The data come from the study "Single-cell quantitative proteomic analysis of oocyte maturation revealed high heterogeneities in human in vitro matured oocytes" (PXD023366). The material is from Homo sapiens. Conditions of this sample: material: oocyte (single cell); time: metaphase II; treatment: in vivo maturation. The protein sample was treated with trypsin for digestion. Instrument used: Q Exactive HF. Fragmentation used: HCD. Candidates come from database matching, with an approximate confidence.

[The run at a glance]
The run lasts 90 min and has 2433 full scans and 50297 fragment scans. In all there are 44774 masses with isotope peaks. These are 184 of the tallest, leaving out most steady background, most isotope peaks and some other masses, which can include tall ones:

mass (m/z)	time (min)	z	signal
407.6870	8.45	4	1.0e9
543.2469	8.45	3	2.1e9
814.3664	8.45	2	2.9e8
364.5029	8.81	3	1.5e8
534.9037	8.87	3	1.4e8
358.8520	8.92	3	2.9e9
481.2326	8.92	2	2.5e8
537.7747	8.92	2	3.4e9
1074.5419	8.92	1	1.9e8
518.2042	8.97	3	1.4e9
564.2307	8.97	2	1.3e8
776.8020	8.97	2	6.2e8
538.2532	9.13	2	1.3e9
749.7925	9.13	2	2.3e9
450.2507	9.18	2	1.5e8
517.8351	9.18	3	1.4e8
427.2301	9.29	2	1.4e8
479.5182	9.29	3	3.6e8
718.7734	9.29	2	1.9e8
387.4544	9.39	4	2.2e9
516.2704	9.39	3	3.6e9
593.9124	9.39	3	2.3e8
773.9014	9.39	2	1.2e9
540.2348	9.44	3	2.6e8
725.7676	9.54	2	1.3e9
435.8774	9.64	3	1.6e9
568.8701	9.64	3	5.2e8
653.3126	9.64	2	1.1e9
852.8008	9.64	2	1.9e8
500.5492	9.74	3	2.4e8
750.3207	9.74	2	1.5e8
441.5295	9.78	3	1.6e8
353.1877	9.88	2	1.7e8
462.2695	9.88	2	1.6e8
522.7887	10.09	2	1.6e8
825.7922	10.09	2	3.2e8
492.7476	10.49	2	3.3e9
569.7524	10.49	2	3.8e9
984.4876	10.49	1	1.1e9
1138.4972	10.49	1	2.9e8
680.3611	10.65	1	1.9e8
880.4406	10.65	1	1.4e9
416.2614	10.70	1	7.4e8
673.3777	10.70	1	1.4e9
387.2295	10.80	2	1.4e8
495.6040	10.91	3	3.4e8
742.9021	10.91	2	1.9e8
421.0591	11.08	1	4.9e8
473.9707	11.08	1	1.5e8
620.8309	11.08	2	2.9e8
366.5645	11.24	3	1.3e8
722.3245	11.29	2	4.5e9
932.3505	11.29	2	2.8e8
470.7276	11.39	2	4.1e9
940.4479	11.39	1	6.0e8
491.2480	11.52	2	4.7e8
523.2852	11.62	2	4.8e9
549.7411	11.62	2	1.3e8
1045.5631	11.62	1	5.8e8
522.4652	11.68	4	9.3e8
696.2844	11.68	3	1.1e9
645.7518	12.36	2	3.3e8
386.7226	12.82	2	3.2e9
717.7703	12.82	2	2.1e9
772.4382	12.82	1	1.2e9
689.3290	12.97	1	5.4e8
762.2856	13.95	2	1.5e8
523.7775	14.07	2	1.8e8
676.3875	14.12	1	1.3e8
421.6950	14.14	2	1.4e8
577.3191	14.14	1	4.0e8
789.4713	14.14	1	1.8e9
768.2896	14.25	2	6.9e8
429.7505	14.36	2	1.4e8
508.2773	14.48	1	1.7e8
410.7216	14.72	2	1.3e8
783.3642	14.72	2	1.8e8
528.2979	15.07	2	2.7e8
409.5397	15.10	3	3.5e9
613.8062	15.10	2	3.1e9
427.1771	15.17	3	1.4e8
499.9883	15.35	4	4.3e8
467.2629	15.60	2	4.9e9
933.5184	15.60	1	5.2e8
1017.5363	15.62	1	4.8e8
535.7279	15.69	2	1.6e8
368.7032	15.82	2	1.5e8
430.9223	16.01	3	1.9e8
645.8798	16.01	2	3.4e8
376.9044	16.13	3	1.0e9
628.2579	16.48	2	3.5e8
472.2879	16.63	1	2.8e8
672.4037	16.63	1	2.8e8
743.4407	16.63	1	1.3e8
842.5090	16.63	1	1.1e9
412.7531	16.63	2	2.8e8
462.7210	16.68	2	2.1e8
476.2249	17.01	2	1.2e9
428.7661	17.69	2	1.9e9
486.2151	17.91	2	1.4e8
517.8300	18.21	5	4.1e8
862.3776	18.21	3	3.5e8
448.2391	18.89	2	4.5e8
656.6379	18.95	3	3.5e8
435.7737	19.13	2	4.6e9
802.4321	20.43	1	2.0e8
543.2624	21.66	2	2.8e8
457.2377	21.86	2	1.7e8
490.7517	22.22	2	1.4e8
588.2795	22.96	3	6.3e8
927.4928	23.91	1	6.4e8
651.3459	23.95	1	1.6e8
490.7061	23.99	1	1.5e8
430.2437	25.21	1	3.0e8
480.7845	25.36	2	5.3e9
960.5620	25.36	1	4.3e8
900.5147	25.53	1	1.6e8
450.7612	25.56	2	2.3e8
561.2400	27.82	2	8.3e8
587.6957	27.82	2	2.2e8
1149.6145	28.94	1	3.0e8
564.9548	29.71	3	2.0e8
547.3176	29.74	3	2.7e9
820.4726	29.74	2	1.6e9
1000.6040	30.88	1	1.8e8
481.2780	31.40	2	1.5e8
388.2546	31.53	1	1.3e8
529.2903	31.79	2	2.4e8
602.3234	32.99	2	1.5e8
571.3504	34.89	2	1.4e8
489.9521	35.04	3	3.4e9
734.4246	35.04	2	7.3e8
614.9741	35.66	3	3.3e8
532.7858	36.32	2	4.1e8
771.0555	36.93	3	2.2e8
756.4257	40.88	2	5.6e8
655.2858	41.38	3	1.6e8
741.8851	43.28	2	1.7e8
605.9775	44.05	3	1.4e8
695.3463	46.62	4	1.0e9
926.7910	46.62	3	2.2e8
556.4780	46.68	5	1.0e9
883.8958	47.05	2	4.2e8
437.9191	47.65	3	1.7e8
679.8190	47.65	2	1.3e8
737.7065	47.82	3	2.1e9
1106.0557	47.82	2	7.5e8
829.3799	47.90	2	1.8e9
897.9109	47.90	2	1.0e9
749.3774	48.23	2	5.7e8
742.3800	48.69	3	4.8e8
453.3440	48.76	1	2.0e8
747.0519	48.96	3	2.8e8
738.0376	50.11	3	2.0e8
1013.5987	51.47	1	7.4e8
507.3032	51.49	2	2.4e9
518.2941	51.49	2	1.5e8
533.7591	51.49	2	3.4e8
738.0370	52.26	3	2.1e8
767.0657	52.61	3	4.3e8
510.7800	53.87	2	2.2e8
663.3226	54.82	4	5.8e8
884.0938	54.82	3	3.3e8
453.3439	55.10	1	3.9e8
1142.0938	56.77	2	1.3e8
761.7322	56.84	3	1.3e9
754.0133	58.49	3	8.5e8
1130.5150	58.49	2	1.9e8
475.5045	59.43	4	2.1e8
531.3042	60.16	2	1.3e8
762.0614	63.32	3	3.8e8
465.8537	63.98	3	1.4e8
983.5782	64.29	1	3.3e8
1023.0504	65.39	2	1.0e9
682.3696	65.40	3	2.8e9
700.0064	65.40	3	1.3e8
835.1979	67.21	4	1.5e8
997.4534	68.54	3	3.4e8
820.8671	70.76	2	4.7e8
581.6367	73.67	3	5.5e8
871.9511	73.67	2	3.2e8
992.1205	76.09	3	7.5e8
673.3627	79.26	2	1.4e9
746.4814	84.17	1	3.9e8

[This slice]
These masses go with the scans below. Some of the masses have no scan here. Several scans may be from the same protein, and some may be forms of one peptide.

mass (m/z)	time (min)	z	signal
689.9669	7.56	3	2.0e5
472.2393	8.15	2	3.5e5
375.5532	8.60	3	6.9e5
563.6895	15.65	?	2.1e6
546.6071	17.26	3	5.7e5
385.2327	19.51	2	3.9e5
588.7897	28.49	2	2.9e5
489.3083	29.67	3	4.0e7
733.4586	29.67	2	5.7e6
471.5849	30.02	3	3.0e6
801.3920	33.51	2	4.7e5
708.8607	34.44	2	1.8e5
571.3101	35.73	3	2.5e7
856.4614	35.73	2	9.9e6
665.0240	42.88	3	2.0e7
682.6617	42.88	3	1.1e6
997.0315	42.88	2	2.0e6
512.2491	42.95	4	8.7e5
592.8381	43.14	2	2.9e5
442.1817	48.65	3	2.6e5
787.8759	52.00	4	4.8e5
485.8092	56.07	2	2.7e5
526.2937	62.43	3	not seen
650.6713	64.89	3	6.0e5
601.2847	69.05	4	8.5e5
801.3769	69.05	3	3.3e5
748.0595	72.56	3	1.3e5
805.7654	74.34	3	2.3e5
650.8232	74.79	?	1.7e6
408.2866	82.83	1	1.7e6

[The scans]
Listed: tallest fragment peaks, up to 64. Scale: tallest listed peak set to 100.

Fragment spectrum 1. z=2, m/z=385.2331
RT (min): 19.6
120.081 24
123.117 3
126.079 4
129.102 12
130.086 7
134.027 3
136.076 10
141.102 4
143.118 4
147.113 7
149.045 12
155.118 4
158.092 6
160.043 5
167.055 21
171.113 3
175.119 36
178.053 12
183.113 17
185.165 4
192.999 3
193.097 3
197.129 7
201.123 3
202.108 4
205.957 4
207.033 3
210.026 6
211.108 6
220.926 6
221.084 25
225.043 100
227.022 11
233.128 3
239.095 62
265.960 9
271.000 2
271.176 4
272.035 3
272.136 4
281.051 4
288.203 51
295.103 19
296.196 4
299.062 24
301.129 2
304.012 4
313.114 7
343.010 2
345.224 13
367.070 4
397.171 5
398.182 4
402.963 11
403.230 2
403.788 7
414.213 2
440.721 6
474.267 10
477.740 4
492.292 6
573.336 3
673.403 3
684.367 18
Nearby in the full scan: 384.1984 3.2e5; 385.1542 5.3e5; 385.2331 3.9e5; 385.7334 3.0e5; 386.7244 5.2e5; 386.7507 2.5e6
Call: LT[Dehydrated]VADIR
Conf.: probable
Not ruled out: none
Fragment ions: 175.119 is y1; 288.203 is y2; 403.230 is y3; 474.267 is y4; 573.336 is y5; 197.129 is b2; 296.196 is b3; 158.092 is y1-NH3; 271.176 is y2-NH3

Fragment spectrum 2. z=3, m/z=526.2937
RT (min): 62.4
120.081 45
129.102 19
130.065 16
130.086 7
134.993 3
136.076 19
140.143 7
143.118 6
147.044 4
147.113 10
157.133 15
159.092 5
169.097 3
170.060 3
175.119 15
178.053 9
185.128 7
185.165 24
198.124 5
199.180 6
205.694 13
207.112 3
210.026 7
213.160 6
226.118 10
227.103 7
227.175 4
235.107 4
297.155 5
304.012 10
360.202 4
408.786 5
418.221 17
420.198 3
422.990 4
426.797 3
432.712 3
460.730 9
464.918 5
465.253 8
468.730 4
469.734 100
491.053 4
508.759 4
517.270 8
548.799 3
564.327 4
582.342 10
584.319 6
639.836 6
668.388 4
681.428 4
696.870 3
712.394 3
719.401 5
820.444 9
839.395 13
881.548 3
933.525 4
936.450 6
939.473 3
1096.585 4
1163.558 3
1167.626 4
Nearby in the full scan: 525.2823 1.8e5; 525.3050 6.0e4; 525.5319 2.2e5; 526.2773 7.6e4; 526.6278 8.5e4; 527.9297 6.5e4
Call: LAPQAYLTHFFLR
Conf.: confident
Not ruled out: none
Fragment ions: 175.119 is y1; 582.342 is y4; 719.401 is y5; 360.202 is y5²⁺; 820.444 is y6; 933.525 is y7; 1096.585 is y8; 548.799 is y8²⁺; 1167.626 is y9; 584.319 is y9²⁺; 696.870 is y11²⁺; 464.918 is y11³⁺; 185.128 is b2; 564.327 is y4-H2O; 639.836 is y10-NH3²⁺; 157.133 is a2; 297.155 is internal-APQ; 120.081 is imm(F); 136.076 is imm(Y); 465.253 is y11³⁺+i

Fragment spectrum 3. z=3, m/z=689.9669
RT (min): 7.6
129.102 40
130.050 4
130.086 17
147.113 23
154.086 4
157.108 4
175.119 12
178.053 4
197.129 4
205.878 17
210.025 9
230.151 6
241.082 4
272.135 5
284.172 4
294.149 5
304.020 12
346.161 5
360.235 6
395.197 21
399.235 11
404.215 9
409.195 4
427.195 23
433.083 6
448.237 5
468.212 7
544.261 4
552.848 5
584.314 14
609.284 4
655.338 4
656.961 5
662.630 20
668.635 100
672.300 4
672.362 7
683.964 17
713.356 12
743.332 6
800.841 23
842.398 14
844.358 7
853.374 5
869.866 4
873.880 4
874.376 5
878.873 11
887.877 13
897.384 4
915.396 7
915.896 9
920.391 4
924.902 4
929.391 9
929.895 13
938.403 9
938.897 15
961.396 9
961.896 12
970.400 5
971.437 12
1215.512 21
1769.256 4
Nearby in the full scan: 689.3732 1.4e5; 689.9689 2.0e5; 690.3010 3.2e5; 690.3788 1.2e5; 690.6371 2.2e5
Call: RLEGQEEEEDNRDSSM[Oxidation]K
Conf.: confident
Not ruled out: none
Fragment ions: 147.113 is y1; 294.149 is y2; 468.212 is y4; 853.374 is y7; 427.195 is y7²⁺; 399.235 is b3; 584.314 is b5; 713.356 is b6; 842.398 is b7; 971.437 is b8; 1215.512 is b10; 743.332 is b12²⁺; 800.841 is b13²⁺; 844.358 is b14²⁺; 887.877 is b15²⁺; 961.396 is b16²⁺; 129.102 is y1-H2O; 130.086 is y1-NH3; 230.151 is y2-CH4SO; 404.215 is y4-CH4SO; 395.197 is y7-CH4SO²⁺; 878.873 is b15-H2O²⁺; 668.635 is precursor-CH4SO³⁺; 683.964 is precursor-H2O³⁺; 961.896 is b16²⁺+i

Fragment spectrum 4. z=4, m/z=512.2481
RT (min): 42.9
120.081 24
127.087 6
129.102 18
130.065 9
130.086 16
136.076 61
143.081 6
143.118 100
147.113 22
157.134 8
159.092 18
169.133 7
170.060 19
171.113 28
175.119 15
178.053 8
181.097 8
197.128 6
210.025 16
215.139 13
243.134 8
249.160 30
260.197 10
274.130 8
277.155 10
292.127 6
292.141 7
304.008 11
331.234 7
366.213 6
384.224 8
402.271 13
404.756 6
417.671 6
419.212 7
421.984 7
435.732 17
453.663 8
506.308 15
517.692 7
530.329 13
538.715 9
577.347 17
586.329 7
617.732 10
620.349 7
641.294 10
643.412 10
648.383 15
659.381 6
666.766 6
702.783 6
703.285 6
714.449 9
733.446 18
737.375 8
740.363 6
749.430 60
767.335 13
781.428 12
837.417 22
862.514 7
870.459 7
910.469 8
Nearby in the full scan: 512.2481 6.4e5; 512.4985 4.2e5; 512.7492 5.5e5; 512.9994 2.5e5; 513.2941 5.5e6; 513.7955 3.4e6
Call: AVGPHQFLGDQEAIQAAIK with an iron(III) ion in place of three protons (+52.911 Da) (unlocalised)
Conf.: probable
Not ruled out: none
Fragment ions: 147.113 is y1; 260.197 is y2; 331.234 is y3; 402.271 is y4; 530.329 is y5; 643.412 is y6; 714.449 is y7; 171.113 is b2; 737.375 is b7; 666.766 is b12²⁺; 129.102 is y1-H2O; 130.086 is y1-NH3; 143.118 is a2; 292.141 is internal-GPH; 384.224 is internal-AIQA; 120.081 is imm(F)

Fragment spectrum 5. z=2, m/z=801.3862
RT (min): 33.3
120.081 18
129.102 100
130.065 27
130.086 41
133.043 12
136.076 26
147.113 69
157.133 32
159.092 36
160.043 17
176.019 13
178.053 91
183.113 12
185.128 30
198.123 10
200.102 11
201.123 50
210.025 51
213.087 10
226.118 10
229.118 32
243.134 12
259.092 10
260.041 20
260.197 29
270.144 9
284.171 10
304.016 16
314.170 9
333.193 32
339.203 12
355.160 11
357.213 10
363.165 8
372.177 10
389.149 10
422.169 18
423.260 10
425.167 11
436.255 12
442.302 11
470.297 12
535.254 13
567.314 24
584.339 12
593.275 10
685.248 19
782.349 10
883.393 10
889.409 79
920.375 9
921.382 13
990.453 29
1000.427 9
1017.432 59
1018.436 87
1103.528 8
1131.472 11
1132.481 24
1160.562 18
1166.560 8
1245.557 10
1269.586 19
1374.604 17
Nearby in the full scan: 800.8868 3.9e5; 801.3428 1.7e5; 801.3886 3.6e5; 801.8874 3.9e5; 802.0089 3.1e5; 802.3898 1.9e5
Call: KVEINPPDDMEWK via the M+1 peak
Conf.: possible
Not ruled out: KVEIN[Deamidated]PPDDMEWK (unlikely)
Fragment ions for the first candidate: 147.113 is y1; 333.193 is y2; 593.275 is y4; 920.375 is y7; 1017.432 is y8; 1131.472 is y9; 357.213 is b3; 470.297 is b4; 584.339 is b5; 129.102 is y1-H2O; 130.086 is y1-NH3; 339.203 is b3-H2O; 567.314 is b5-NH3; 442.302 is a4; 425.167 is internal-PPDD; 685.248 is internal-PPDDME; 159.092 is imm(W); 921.382 is y7+i; 1018.436 is y8+i; 1132.481 is y9+i

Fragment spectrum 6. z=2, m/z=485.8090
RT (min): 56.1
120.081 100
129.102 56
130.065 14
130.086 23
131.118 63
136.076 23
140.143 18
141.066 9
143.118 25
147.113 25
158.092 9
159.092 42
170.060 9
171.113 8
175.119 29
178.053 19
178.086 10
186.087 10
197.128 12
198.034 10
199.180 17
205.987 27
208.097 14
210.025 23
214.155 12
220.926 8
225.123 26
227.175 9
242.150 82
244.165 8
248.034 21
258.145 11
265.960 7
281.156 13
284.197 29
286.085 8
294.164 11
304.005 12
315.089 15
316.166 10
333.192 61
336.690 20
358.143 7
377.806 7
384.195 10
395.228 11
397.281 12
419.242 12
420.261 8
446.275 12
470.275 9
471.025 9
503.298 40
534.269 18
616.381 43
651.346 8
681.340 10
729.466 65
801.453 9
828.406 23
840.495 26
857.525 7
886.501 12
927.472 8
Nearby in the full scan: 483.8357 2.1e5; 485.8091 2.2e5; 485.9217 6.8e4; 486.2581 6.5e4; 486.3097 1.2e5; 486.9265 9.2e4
Call: LQIIGLWK
Conf.: confident
Not ruled out: none
Fragment ions: 147.113 is y1; 333.192 is y2; 446.275 is y3; 503.298 is y4; 616.381 is y5; 729.466 is y6; 857.525 is y7; 242.150 is b2; 129.102 is y1-H2O; 130.086 is y1-NH3; 316.166 is y2-NH3; 840.495 is y7-NH3; 225.123 is b2-NH3; 214.155 is a2; 284.197 is internal-IIG; 397.281 is internal-IIGL; 470.275 is internal-IGLW; 159.092 is imm(W)

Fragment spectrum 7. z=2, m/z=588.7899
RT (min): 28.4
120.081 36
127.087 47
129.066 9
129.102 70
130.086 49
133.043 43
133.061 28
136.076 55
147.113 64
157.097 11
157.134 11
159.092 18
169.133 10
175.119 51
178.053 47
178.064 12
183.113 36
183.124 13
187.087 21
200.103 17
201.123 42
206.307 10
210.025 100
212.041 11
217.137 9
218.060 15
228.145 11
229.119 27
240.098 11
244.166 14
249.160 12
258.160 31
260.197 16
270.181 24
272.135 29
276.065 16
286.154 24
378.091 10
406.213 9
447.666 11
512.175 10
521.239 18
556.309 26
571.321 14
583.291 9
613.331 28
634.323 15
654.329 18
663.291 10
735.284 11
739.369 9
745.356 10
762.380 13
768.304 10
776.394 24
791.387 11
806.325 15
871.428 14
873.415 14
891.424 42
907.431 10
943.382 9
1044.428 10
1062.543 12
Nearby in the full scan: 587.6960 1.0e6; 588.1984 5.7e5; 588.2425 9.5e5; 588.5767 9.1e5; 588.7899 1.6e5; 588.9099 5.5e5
Call: VWEQIDQMK
Conf.: confident
Not ruled out: none
Fragment ions: 147.113 is y1; 406.213 is y3; 521.239 is y4; 634.323 is y5; 762.380 is y6; 891.424 is y7; 286.154 is b2; 129.102 is y1-H2O; 130.086 is y1-NH3; 745.356 is y6-NH3; 873.415 is y7-H2O; 258.160 is a2; 159.092 is imm(W)

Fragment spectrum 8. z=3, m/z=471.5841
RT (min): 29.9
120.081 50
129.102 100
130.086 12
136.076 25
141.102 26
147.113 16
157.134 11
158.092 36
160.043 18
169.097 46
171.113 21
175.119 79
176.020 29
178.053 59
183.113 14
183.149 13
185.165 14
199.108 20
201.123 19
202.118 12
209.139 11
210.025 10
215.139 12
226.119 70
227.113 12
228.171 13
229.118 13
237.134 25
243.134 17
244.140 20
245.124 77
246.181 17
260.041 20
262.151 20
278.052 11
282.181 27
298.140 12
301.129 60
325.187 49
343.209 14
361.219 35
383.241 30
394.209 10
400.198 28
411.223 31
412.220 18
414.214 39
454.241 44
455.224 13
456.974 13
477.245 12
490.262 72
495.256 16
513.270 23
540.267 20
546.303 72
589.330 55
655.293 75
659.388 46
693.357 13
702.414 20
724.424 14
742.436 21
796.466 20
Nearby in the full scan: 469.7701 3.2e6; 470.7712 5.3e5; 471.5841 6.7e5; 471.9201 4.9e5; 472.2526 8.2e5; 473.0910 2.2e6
Call: PALEEDVIYHVK
Conf.: confident
Not ruled out: none
Fragment ions: 147.113 is y1; 246.181 is y2; 383.241 is y3; 546.303 is y4; 659.388 is y5; 169.097 is b2; 282.181 is b3; 411.223 is b4; 540.267 is b5; 655.293 is b6; 129.102 is y1-H2O; 130.086 is y1-NH3; 228.171 is y2-H2O; 141.102 is a2; 400.198 is internal-YHV; 414.214 is internal-IYH; 136.076 is imm(Y)

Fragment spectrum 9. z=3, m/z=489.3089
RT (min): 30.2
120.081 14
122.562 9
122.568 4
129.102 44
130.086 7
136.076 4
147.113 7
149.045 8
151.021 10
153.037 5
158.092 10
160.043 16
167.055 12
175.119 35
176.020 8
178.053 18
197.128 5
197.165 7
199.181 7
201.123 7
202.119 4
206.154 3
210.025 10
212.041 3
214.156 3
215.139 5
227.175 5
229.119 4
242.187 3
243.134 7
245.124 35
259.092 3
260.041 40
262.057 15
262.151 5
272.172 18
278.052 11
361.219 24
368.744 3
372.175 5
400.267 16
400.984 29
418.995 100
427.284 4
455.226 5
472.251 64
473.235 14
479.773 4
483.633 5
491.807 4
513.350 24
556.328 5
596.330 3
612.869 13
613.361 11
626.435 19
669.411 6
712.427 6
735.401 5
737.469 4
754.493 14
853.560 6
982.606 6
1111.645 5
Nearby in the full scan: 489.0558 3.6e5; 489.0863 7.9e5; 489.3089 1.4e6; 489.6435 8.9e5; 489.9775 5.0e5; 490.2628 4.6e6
Call: KLLEEVQLLKPR
Conf.: confident
Not ruled out: none
Fragment ions: 175.119 is y1; 272.172 is y2; 400.267 is y3; 513.350 is y4; 626.435 is y5; 754.493 is y6; 853.560 is y7; 427.284 is y7²⁺; 982.606 is y8; 491.807 is y8²⁺; 1111.645 is y9; 556.328 is y9²⁺; 612.869 is y10²⁺; 669.411 is y11²⁺; 242.187 is b2; 613.361 is b5; 712.427 is b6; 158.092 is y1-NH3; 737.469 is y6-NH3; 596.330 is b5-NH3; 483.633 is precursor-NH3³⁺; 372.175 is internal-LEE

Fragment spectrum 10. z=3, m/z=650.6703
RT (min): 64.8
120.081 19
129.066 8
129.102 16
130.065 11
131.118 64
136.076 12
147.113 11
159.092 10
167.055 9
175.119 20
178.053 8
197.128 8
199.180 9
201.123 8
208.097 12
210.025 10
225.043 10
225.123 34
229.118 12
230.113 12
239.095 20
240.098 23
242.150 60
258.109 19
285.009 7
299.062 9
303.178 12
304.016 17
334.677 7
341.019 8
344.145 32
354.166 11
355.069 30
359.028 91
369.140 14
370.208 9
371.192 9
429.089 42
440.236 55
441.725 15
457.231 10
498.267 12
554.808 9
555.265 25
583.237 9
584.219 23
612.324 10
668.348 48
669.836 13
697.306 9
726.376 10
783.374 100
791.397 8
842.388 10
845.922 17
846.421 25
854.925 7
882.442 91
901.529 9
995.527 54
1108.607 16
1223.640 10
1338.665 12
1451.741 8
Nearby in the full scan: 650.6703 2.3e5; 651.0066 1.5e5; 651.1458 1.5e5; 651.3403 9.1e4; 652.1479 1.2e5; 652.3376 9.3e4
Call: LQQELDDLLVDLDHQR
Conf.: confident
Not ruled out: none
Fragment ions: 175.119 is y1; 303.178 is y2; 440.236 is y3; 555.265 is y4; 668.348 is y5; 334.677 is y5²⁺; 783.374 is y6; 882.442 is y7; 441.725 is y7²⁺; 995.527 is y8; 498.267 is y8²⁺; 1108.607 is y9; 554.808 is y9²⁺; 1223.640 is y10; 1338.665 is y11; 669.836 is y11²⁺; 1451.741 is y12; 726.376 is y12²⁺; 854.925 is y14²⁺; 242.150 is b2; 370.208 is b3; 842.388 is b7; 845.922 is y14-H2O²⁺; 846.421 is y14-NH3²⁺; 225.123 is b2-NH3; 201.123 is internal-LD-CO; 229.118 is internal-LD; 230.113 is internal-QE-CO; 240.098 is internal-QE-H2O; 258.109 is internal-QE; 344.145 is internal-LDD; 371.192 is internal-QEL; 457.231 is internal-LDDL

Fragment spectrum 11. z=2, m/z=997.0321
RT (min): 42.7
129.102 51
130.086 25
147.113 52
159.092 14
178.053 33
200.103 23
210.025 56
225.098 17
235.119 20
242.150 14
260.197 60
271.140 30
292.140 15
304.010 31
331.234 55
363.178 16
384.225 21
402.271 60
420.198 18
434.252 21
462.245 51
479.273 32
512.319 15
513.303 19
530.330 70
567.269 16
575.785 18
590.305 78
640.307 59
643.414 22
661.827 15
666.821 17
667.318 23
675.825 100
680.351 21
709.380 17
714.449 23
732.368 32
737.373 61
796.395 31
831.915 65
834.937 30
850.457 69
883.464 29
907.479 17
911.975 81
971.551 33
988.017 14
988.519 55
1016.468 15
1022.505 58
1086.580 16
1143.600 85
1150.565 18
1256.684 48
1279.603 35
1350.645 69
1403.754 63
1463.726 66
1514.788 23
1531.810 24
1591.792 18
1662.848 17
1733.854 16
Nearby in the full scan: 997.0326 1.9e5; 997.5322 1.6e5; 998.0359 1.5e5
Against scan 4, this peptide measures about 52.91 Da lighter. The peaks in common include scan 4's b7, y1, y2, y3, y4, y5, y6 and y7. Shifted by that mass, divided by the ion's charge: scan 4's b12²⁺ to 640.307.
Call: AVGPHQFLGDQEAIQAAIK
Conf.: confident
Not ruled out: none
Fragment ions: 147.113 is y1; 260.197 is y2; 331.234 is y3; 402.271 is y4; 530.330 is y5; 643.414 is y6; 714.449 is y7; 971.551 is y9; 1086.580 is y10; 1143.600 is y11; 1256.684 is y12; 1403.754 is y13; 1531.810 is y14; 834.937 is y15²⁺; 883.464 is y16²⁺; 911.975 is y17²⁺; 462.245 is b5; 590.305 is b6; 737.373 is b7; 850.457 is b8; 907.479 is b9; 1022.505 is b10; 1150.565 is b11; 575.785 is b11²⁺; 1279.603 is b12; 640.307 is b12²⁺; 1350.645 is b13; 675.825 is b13²⁺; 1463.726 is b14; 732.368 is b14²⁺; 1591.792 is b15; 796.395 is b15²⁺; 831.915 is b16²⁺; 1733.854 is b17; 129.102 is y1-H2O; 130.086 is y1-NH3; 513.303 is y5-NH3; 1514.788 is y14-NH3; 567.269 is b11-NH3²⁺; 666.821 is b13-H2O²⁺; 667.318 is b13-NH3²⁺; 434.252 is a5; 709.380 is a7; 988.017 is precursor-H2O²⁺; 988.519 is precursor-NH3²⁺; 200.103 is internal-QA; 235.119 is internal-PH; 242.150 is internal-IQ; 271.140 is internal-QAA; 292.140 is internal-GPH; 363.178 is internal-PHQ; 384.225 is internal-AIQA; 420.198 is internal-GPHQ; 680.351 is internal-PHQFLG

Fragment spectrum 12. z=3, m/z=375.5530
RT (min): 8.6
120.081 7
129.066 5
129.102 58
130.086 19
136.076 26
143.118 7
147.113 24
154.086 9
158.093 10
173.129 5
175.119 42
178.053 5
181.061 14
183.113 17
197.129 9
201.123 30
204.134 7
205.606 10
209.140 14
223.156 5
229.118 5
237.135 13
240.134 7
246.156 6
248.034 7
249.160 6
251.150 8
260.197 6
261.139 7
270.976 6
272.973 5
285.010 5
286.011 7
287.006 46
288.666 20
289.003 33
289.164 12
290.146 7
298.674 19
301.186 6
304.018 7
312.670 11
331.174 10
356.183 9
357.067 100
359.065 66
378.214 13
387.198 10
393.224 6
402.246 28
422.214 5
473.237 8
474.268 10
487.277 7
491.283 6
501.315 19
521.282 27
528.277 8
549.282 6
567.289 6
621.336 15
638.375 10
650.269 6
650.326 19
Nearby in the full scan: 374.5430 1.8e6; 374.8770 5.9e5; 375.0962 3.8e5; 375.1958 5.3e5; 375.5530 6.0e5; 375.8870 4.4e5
Call: HVHLHVLGGR
Conf.: confident
Not ruled out: none
Fragment ions: 175.119 is y1; 289.164 is y3; 402.246 is y4; 501.315 is y5; 638.375 is y6; 237.135 is b2; 487.277 is b4; 312.670 is b5²⁺; 158.093 is y1-NH3; 356.183 is b3-H2O; 209.140 is a2

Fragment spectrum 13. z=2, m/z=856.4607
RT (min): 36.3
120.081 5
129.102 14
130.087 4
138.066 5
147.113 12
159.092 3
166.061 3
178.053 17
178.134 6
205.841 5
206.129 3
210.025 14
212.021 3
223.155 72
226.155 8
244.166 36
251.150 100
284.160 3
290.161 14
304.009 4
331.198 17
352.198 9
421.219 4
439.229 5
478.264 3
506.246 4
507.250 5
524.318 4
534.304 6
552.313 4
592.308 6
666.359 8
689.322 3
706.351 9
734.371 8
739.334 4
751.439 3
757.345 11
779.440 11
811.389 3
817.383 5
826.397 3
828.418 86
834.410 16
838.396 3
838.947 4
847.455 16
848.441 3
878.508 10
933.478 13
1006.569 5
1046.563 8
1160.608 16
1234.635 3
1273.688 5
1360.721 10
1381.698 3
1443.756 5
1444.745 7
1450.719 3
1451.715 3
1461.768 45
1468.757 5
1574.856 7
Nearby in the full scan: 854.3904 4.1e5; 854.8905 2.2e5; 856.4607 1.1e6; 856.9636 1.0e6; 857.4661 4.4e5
Call: HLTSLNLVQNNFSPK
Conf.: confident
Not ruled out: none
Fragment ions: 147.113 is y1; 244.166 is y2; 331.198 is y3; 478.264 is y4; 592.308 is y5; 706.351 is y6; 834.410 is y7; 933.478 is y8; 1046.563 is y9; 1160.608 is y10; 1273.688 is y11; 1360.721 is y12; 1461.768 is y13; 1574.856 is y14; 251.150 is b2; 352.198 is b3; 439.229 is b4; 552.313 is b5; 666.359 is b6; 779.440 is b7; 878.508 is b8; 1006.569 is b9; 1468.757 is b13; 129.102 is y1-H2O; 130.087 is y1-NH3; 226.155 is y2-H2O; 689.322 is y6-NH3; 817.383 is y7-NH3; 1443.756 is y13-H2O; 1444.745 is y13-NH3; 421.219 is b4-H2O; 534.304 is b5-H2O; 1451.715 is b13-NH3; 223.155 is a2; 524.318 is a5; 847.455 is precursor-H2O²⁺; 120.081 is imm(F)

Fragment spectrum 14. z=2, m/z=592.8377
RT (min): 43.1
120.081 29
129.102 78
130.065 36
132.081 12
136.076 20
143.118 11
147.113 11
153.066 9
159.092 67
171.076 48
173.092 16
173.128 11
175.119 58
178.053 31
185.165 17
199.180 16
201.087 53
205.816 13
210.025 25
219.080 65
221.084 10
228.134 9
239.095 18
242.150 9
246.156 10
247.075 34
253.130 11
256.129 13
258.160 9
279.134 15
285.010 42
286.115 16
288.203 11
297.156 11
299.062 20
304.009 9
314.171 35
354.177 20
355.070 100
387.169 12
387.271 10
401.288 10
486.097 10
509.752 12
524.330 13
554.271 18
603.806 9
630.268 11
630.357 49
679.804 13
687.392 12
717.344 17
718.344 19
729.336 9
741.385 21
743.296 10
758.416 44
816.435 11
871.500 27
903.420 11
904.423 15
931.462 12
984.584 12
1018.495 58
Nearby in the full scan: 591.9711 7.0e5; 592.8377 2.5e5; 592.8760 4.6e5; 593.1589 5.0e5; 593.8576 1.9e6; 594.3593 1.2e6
Call: AELLQGGDLLR
Conf.: confident
Not ruled out: none
Fragment ions: 175.119 is y1; 288.203 is y2; 401.288 is y3; 630.357 is y6; 758.416 is y7; 871.500 is y8; 984.584 is y9; 201.087 is b2; 314.171 is b3; 741.385 is y7-NH3; 173.092 is a2

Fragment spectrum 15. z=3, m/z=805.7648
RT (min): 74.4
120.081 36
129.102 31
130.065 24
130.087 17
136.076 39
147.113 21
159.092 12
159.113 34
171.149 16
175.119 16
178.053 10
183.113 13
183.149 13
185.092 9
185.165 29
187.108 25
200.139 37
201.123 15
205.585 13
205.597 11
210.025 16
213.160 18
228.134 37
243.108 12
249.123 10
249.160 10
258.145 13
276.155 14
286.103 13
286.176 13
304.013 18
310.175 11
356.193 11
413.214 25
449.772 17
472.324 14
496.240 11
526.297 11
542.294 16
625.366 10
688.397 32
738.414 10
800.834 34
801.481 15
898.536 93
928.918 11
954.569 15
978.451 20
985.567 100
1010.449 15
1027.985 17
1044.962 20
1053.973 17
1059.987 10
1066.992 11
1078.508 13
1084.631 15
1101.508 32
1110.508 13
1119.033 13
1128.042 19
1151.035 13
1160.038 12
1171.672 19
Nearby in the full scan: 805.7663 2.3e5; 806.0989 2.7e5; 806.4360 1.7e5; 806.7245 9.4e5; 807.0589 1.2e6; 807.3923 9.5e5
Call: NLSNLTINASSESVSPLSEALLR
Conf.: probable
Not ruled out: none
Fragment ions: 175.119 is y1; 472.324 is y4; 688.397 is y6; 801.481 is y7; 898.536 is y8; 449.772 is y8²⁺; 985.567 is y9; 1084.631 is y10; 1171.672 is y11; 228.134 is b2; 542.294 is b5; 738.414 is b7-H2O; 200.139 is a2

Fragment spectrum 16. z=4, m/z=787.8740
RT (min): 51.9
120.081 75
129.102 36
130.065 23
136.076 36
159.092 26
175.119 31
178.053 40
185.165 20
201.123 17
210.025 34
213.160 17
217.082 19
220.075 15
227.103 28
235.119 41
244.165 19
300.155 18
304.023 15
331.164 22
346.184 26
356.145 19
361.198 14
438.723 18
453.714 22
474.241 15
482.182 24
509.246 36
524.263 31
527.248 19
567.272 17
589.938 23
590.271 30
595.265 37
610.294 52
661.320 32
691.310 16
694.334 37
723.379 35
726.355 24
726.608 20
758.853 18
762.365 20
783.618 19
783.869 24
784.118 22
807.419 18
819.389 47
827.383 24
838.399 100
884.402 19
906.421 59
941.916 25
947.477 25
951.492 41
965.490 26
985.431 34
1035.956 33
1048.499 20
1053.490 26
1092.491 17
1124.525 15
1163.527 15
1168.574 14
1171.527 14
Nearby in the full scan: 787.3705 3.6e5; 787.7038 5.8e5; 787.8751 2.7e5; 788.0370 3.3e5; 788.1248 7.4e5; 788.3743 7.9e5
Call: C[Carbamidomethyl]SPHLVLSALTSDNHGATYAFSGTHYWR
Conf.: confident
Not ruled out: none
Fragment ions: 175.119 is y1; 361.198 is y2; 524.263 is y3; 661.320 is y4; 331.164 is y4²⁺; 762.365 is y5; 819.389 is y6; 906.421 is y7; 453.714 is y7²⁺; 1053.490 is y8; 527.248 is y8²⁺; 1124.525 is y9; 758.853 is y13²⁺; 827.383 is y14²⁺; 884.402 is y15²⁺; 589.938 is y15³⁺; 941.916 is y16²⁺; 985.431 is y17²⁺; 1035.956 is y18²⁺; 1092.491 is y19²⁺; 1171.527 is y21²⁺; 482.182 is b4; 595.265 is b5; 694.334 is b6; 807.419 is b7; 965.490 is b9; 1048.499 is b20²⁺; 438.723 is b8-H2O²⁺; 947.477 is b9-H2O; 474.241 is b9-H2O²⁺; 220.075 is a2; 567.272 is a5; 783.618 is precursor-NH3⁴⁺; 185.165 is internal-LV-CO; 201.123 is internal-LS; 213.160 is internal-LV; 235.119 is internal-PH; 120.081 is imm(F); 136.076 is imm(Y); 159.092 is imm(W); 590.271 is y15³⁺+i; 783.869 is precursor-NH3⁴⁺+i; 784.118 is precursor-NH3⁴⁺+2i

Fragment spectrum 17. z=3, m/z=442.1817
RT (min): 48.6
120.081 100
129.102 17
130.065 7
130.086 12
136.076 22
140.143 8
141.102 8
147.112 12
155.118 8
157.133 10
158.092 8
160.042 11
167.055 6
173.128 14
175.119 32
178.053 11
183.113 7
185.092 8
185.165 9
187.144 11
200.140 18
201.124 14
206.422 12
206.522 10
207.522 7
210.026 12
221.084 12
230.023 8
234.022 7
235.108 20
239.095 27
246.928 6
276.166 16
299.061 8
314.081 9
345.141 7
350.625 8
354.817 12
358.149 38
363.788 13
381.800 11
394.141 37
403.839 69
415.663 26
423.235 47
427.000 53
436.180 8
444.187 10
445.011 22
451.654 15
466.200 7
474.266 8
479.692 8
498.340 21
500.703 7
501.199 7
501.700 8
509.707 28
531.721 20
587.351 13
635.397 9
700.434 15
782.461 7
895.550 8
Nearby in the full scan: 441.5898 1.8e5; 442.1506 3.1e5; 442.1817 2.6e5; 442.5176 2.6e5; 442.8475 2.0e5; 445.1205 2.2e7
Call: DFMIQGGDFTR with a calcium ion in place of two protons (+37.947 Da); the site is not settled
Conf.: probable
Not ruled out: none
Fragment ions: 175.119 is y1; 276.166 is y2; 423.235 is y3; 466.200 is y8²⁺; 531.721 is y9²⁺; 354.817 is y9³⁺; 403.839 is y10³⁺; 394.141 is b3; 158.092 is y1-NH3; 235.108 is a2; 436.180 is precursor-H2O³⁺; 120.081 is imm(F)

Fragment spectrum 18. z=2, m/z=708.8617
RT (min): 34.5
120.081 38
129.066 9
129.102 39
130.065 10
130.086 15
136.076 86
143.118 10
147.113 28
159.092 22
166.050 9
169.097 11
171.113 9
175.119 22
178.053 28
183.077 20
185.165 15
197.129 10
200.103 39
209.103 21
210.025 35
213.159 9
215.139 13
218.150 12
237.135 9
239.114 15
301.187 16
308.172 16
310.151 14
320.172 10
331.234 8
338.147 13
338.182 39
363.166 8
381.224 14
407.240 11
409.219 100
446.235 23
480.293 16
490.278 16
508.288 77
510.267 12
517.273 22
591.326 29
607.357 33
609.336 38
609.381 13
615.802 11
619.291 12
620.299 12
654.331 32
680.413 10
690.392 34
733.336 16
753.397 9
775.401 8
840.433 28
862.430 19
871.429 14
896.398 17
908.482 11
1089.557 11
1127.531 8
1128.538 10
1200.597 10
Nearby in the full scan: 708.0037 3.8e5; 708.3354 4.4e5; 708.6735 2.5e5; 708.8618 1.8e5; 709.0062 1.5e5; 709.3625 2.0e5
Call: AQQNLSWEEIAK
Conf.: confident
Not ruled out: none
Fragment ions: 147.113 is y1; 218.150 is y2; 331.234 is y3; 775.401 is y6; 862.430 is y7; 1089.557 is y9; 200.103 is b2; 129.102 is y1-H2O; 130.086 is y1-NH3; 1200.597 is y10-NH3; 183.077 is b2-NH3; 310.151 is b3-H2O; 159.092 is imm(W)
Another precursor seems to contribute: ELGLREENEGVYNGSWGGR, 3+, precursor 708.00. Ions: 175.119 is y1; 619.291 is y6; 733.336 is y7; 896.398 is y8; 1127.531 is b10

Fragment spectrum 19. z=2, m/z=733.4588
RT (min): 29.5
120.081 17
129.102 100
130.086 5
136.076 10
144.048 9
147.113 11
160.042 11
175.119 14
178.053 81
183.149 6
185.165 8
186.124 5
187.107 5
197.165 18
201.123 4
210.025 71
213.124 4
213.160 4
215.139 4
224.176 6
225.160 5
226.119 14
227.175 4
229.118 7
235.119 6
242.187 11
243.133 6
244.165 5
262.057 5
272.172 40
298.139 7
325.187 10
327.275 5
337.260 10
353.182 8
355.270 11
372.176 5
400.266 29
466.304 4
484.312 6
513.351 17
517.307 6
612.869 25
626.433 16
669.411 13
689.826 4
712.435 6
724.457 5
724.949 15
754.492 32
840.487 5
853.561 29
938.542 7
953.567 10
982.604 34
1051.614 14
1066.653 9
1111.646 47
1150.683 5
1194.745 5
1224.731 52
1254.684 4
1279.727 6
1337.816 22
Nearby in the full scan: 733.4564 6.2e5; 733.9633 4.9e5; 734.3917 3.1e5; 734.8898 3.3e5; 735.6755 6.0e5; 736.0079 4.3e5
Same neutral mass as scan 9, at another charge. Shared peaks include that scan's y4, y5, y6, y7, y8, y9, y10²⁺ and y11²⁺.
Call: KLLEEVQLLKPR
Conf.: confident
Not ruled out: none
Fragment ions: 175.119 is y1; 272.172 is y2; 400.266 is y3; 513.351 is y4; 626.433 is y5; 754.492 is y6; 853.561 is y7; 982.604 is y8; 1111.646 is y9; 1224.731 is y10; 612.869 is y10²⁺; 1337.816 is y11; 669.411 is y11²⁺; 242.187 is b2; 355.270 is b3; 484.312 is b4; 840.487 is b7; 953.567 is b8; 1066.653 is b9; 1194.745 is b10; 224.176 is b2-H2O; 225.160 is b2-NH3; 337.260 is b3-H2O; 466.304 is b4-H2O; 327.275 is a3; 724.457 is precursor-H2O²⁺; 724.949 is precursor-NH3²⁺; 201.123 is internal-EV-CO; 215.139 is internal-LE-CO; 227.175 is internal-LL; 229.118 is internal-EV; 243.133 is internal-LE; 372.176 is internal-LEE

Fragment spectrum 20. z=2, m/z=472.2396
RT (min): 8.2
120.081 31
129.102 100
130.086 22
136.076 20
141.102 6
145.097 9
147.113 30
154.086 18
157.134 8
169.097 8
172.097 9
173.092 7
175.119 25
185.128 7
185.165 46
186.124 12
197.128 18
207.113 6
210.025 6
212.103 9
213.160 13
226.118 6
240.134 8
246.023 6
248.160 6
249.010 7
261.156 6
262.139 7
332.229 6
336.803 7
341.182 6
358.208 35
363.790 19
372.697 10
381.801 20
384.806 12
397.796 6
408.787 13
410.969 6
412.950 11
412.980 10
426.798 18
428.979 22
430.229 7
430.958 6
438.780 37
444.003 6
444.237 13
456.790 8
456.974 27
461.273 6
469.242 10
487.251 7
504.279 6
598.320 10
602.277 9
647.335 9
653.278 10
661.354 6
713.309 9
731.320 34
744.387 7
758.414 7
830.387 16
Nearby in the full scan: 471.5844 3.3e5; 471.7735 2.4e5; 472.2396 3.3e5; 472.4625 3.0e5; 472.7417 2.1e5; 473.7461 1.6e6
Call: IVEDEPNK
Conf.: confident
Not ruled out: none
Fragment ions: 147.113 is y1; 261.156 is y2; 358.208 is y3; 487.251 is y4; 602.277 is y5; 731.320 is y6; 830.387 is y7; 213.160 is b2; 129.102 is y1-H2O; 130.086 is y1-NH3; 341.182 is y3-NH3; 469.242 is y4-H2O; 713.309 is y6-H2O; 185.165 is a2

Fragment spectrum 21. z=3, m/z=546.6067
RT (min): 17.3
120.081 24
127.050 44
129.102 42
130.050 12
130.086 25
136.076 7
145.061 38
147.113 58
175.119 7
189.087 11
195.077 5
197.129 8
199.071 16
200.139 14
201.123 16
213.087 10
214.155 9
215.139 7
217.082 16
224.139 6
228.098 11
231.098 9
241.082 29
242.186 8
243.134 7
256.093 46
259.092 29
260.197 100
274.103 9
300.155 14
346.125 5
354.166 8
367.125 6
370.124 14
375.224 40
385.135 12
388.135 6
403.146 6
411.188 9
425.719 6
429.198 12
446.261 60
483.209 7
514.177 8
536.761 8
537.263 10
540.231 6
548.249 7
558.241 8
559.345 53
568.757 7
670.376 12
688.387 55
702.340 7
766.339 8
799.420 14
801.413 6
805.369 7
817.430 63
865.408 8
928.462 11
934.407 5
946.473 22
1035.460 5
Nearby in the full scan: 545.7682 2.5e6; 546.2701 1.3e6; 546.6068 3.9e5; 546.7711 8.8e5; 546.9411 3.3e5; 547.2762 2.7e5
Call: QLIFTTEDN[Deamidated]GKENK
Conf.: possible
Not ruled out: QLIFTTEDNGKEN[Deamidated]K (unlikely)
Fragment ions for the first candidate: 147.113 is y1; 805.369 is y7; 934.407 is y8; 1035.460 is y9; 568.757 is y10²⁺; 129.102 is y1-H2O; 130.086 is y1-NH3; 224.139 is b2-H2O; 214.155 is a2; 120.081 is imm(F)

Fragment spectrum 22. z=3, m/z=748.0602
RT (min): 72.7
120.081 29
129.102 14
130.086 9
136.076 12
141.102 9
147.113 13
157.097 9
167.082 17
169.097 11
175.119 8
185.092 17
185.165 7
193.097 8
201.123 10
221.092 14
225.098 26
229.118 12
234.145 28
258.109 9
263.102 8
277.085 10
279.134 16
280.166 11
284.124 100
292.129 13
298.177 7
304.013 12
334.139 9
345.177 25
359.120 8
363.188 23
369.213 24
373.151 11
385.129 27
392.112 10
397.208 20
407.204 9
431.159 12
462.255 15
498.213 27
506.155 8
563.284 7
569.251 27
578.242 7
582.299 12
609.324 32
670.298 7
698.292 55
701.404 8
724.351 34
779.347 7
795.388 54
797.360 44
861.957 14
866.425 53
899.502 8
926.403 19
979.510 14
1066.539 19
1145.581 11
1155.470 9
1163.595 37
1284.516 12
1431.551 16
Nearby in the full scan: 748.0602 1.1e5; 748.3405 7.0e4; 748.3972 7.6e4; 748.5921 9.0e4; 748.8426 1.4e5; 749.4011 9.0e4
Call: FDQLLAEEKTISAKYAEER via the M+1 peak
Conf.: unlikely
Not ruled out: SIPNGLHDPSSTYIRQLESK (unlikely)
Fragment ions for the first candidate: 175.119 is y1; 795.388 is y6; 866.425 is y7; 1066.539 is y9; 263.102 is b2; 120.081 is imm(F); 136.076 is imm(Y)

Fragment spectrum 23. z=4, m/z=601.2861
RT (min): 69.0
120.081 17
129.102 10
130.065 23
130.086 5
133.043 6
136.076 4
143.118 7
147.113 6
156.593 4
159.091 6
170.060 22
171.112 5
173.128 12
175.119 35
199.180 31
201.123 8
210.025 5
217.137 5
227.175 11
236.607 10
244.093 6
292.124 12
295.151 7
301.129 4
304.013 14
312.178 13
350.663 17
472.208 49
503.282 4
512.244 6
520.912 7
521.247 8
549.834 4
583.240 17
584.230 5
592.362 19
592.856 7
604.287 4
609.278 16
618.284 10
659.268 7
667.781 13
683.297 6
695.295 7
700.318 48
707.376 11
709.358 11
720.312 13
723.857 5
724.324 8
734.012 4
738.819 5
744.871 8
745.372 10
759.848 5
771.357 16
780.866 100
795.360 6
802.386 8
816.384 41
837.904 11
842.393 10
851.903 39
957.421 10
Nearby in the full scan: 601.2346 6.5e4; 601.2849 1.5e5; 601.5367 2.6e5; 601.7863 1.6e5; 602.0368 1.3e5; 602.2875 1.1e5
Call: LLQDEFPGIPSPLDAAVEC[Carbamidomethyl]HR plus a potassium ion in place of a proton (+37.956 Da), site not determined
Conf.: probable
Not ruled out: none
Fragment ions: 175.119 is y1; 312.178 is y2; 156.593 is y2²⁺; 472.208 is y3; 236.607 is y3²⁺; 301.129 is y4²⁺; 700.318 is y5; 350.663 is y5²⁺; 771.357 is y6; 842.393 is y7; 957.421 is y8; 683.297 is y18³⁺; 227.175 is b2; 295.151 is y2-NH3; 583.240 is y4-H2O; 584.230 is y4-NH3; 292.124 is y4-H2O²⁺; 723.857 is y13-H2O²⁺; 199.180 is a2; 120.081 is imm(F); 133.043 is imm(C(cam))

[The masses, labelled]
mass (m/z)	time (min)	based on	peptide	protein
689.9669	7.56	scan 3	RLEGQEEEEDNRDSSM[Oxidation]K	CHGA
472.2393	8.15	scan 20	IVEDEPNK	CSE1L
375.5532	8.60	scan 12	HVHLHVLGGR	HINT1
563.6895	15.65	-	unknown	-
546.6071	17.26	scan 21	QLIFTTEDN[Deamidated]GKENK (uncertain)	TSNAX, if the peptide is right
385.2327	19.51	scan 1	LT[Dehydrated]VADIR	G6PD (or a close relative)
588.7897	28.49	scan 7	VWEQIDQMK	DYNC1H1
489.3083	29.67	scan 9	KLLEEVQLLKPR	NLRP5
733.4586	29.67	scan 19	KLLEEVQLLKPR	NLRP5
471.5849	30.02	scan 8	PALEEDVIYHVK	UHRF1
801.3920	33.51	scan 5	KVEINPPDDMEWK via the M+1 peak (only a guess)	SUGT1, if the peptide is right
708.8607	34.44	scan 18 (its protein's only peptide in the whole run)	AQQNLSWEEIAK	COQ5 (rests on one peptide)
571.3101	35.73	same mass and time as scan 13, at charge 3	HLTSLNLVQNNFSPK	NLRP5
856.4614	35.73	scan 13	HLTSLNLVQNNFSPK	NLRP5
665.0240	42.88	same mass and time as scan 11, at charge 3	AVGPHQFLGDQEAIQAAIK	BPGM
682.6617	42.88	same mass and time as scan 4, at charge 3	AVGPHQFLGDQEAIQAAIK with an iron(III) ion in place of three protons (+52.911 Da); the site is not settled	BPGM
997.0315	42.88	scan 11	AVGPHQFLGDQEAIQAAIK	BPGM
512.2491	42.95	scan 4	AVGPHQFLGDQEAIQAAIK, carrying an iron(III) ion in place of three protons (+52.911 Da) at an undetermined site	BPGM
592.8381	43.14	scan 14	AELLQGGDLLR	BNIP1
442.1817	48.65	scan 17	DFMIQGGDFTR, carrying a calcium ion in place of two protons (+37.947 Da) at an undetermined site	PPIB
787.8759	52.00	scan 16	C[Carbamidomethyl]SPHLVLSALTSDNHGATYAFSGTHYWR	HPX
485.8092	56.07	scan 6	LQIIGLWK	NLRP5
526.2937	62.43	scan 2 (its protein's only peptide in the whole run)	LAPQAYLTHFFLR	TLCD1 (rests on one peptide)
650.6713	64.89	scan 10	LQQELDDLLVDLDHQR	MYH9
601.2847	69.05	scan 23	LLQDEFPGIPSPLDAAVEC[Carbamidomethyl]HR + a potassium ion in place of a proton (+37.956 Da) (site open)	HPX
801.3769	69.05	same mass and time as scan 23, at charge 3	LLQDEFPGIPSPLDAAVEC[Carbamidomethyl]HR with a potassium ion in place of a proton (+37.956 Da); the site is not settled	HPX
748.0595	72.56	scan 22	FDQLLAEEKTISAKYAEER via the M+1 peak (only a guess)	MYH9, if the peptide is right
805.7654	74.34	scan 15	NLSNLTINASSESVSPLSEALLR	DPPA3
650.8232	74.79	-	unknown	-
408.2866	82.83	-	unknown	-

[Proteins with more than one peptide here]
- Scans 6, 9, 13 and 19: 3 peptides of NACHT, LRR and PYD domains-containing protein 5 (NLRP5, P59047). These scans cover residues 1123-1137, 1153-1160 and 1169-1180 of its 1200 residues.
- Scans 16 and 23: 2 peptides of Hemopexin (HPX, P02790). These scans cover residues 131-151 and 257-284 of its 462 residues.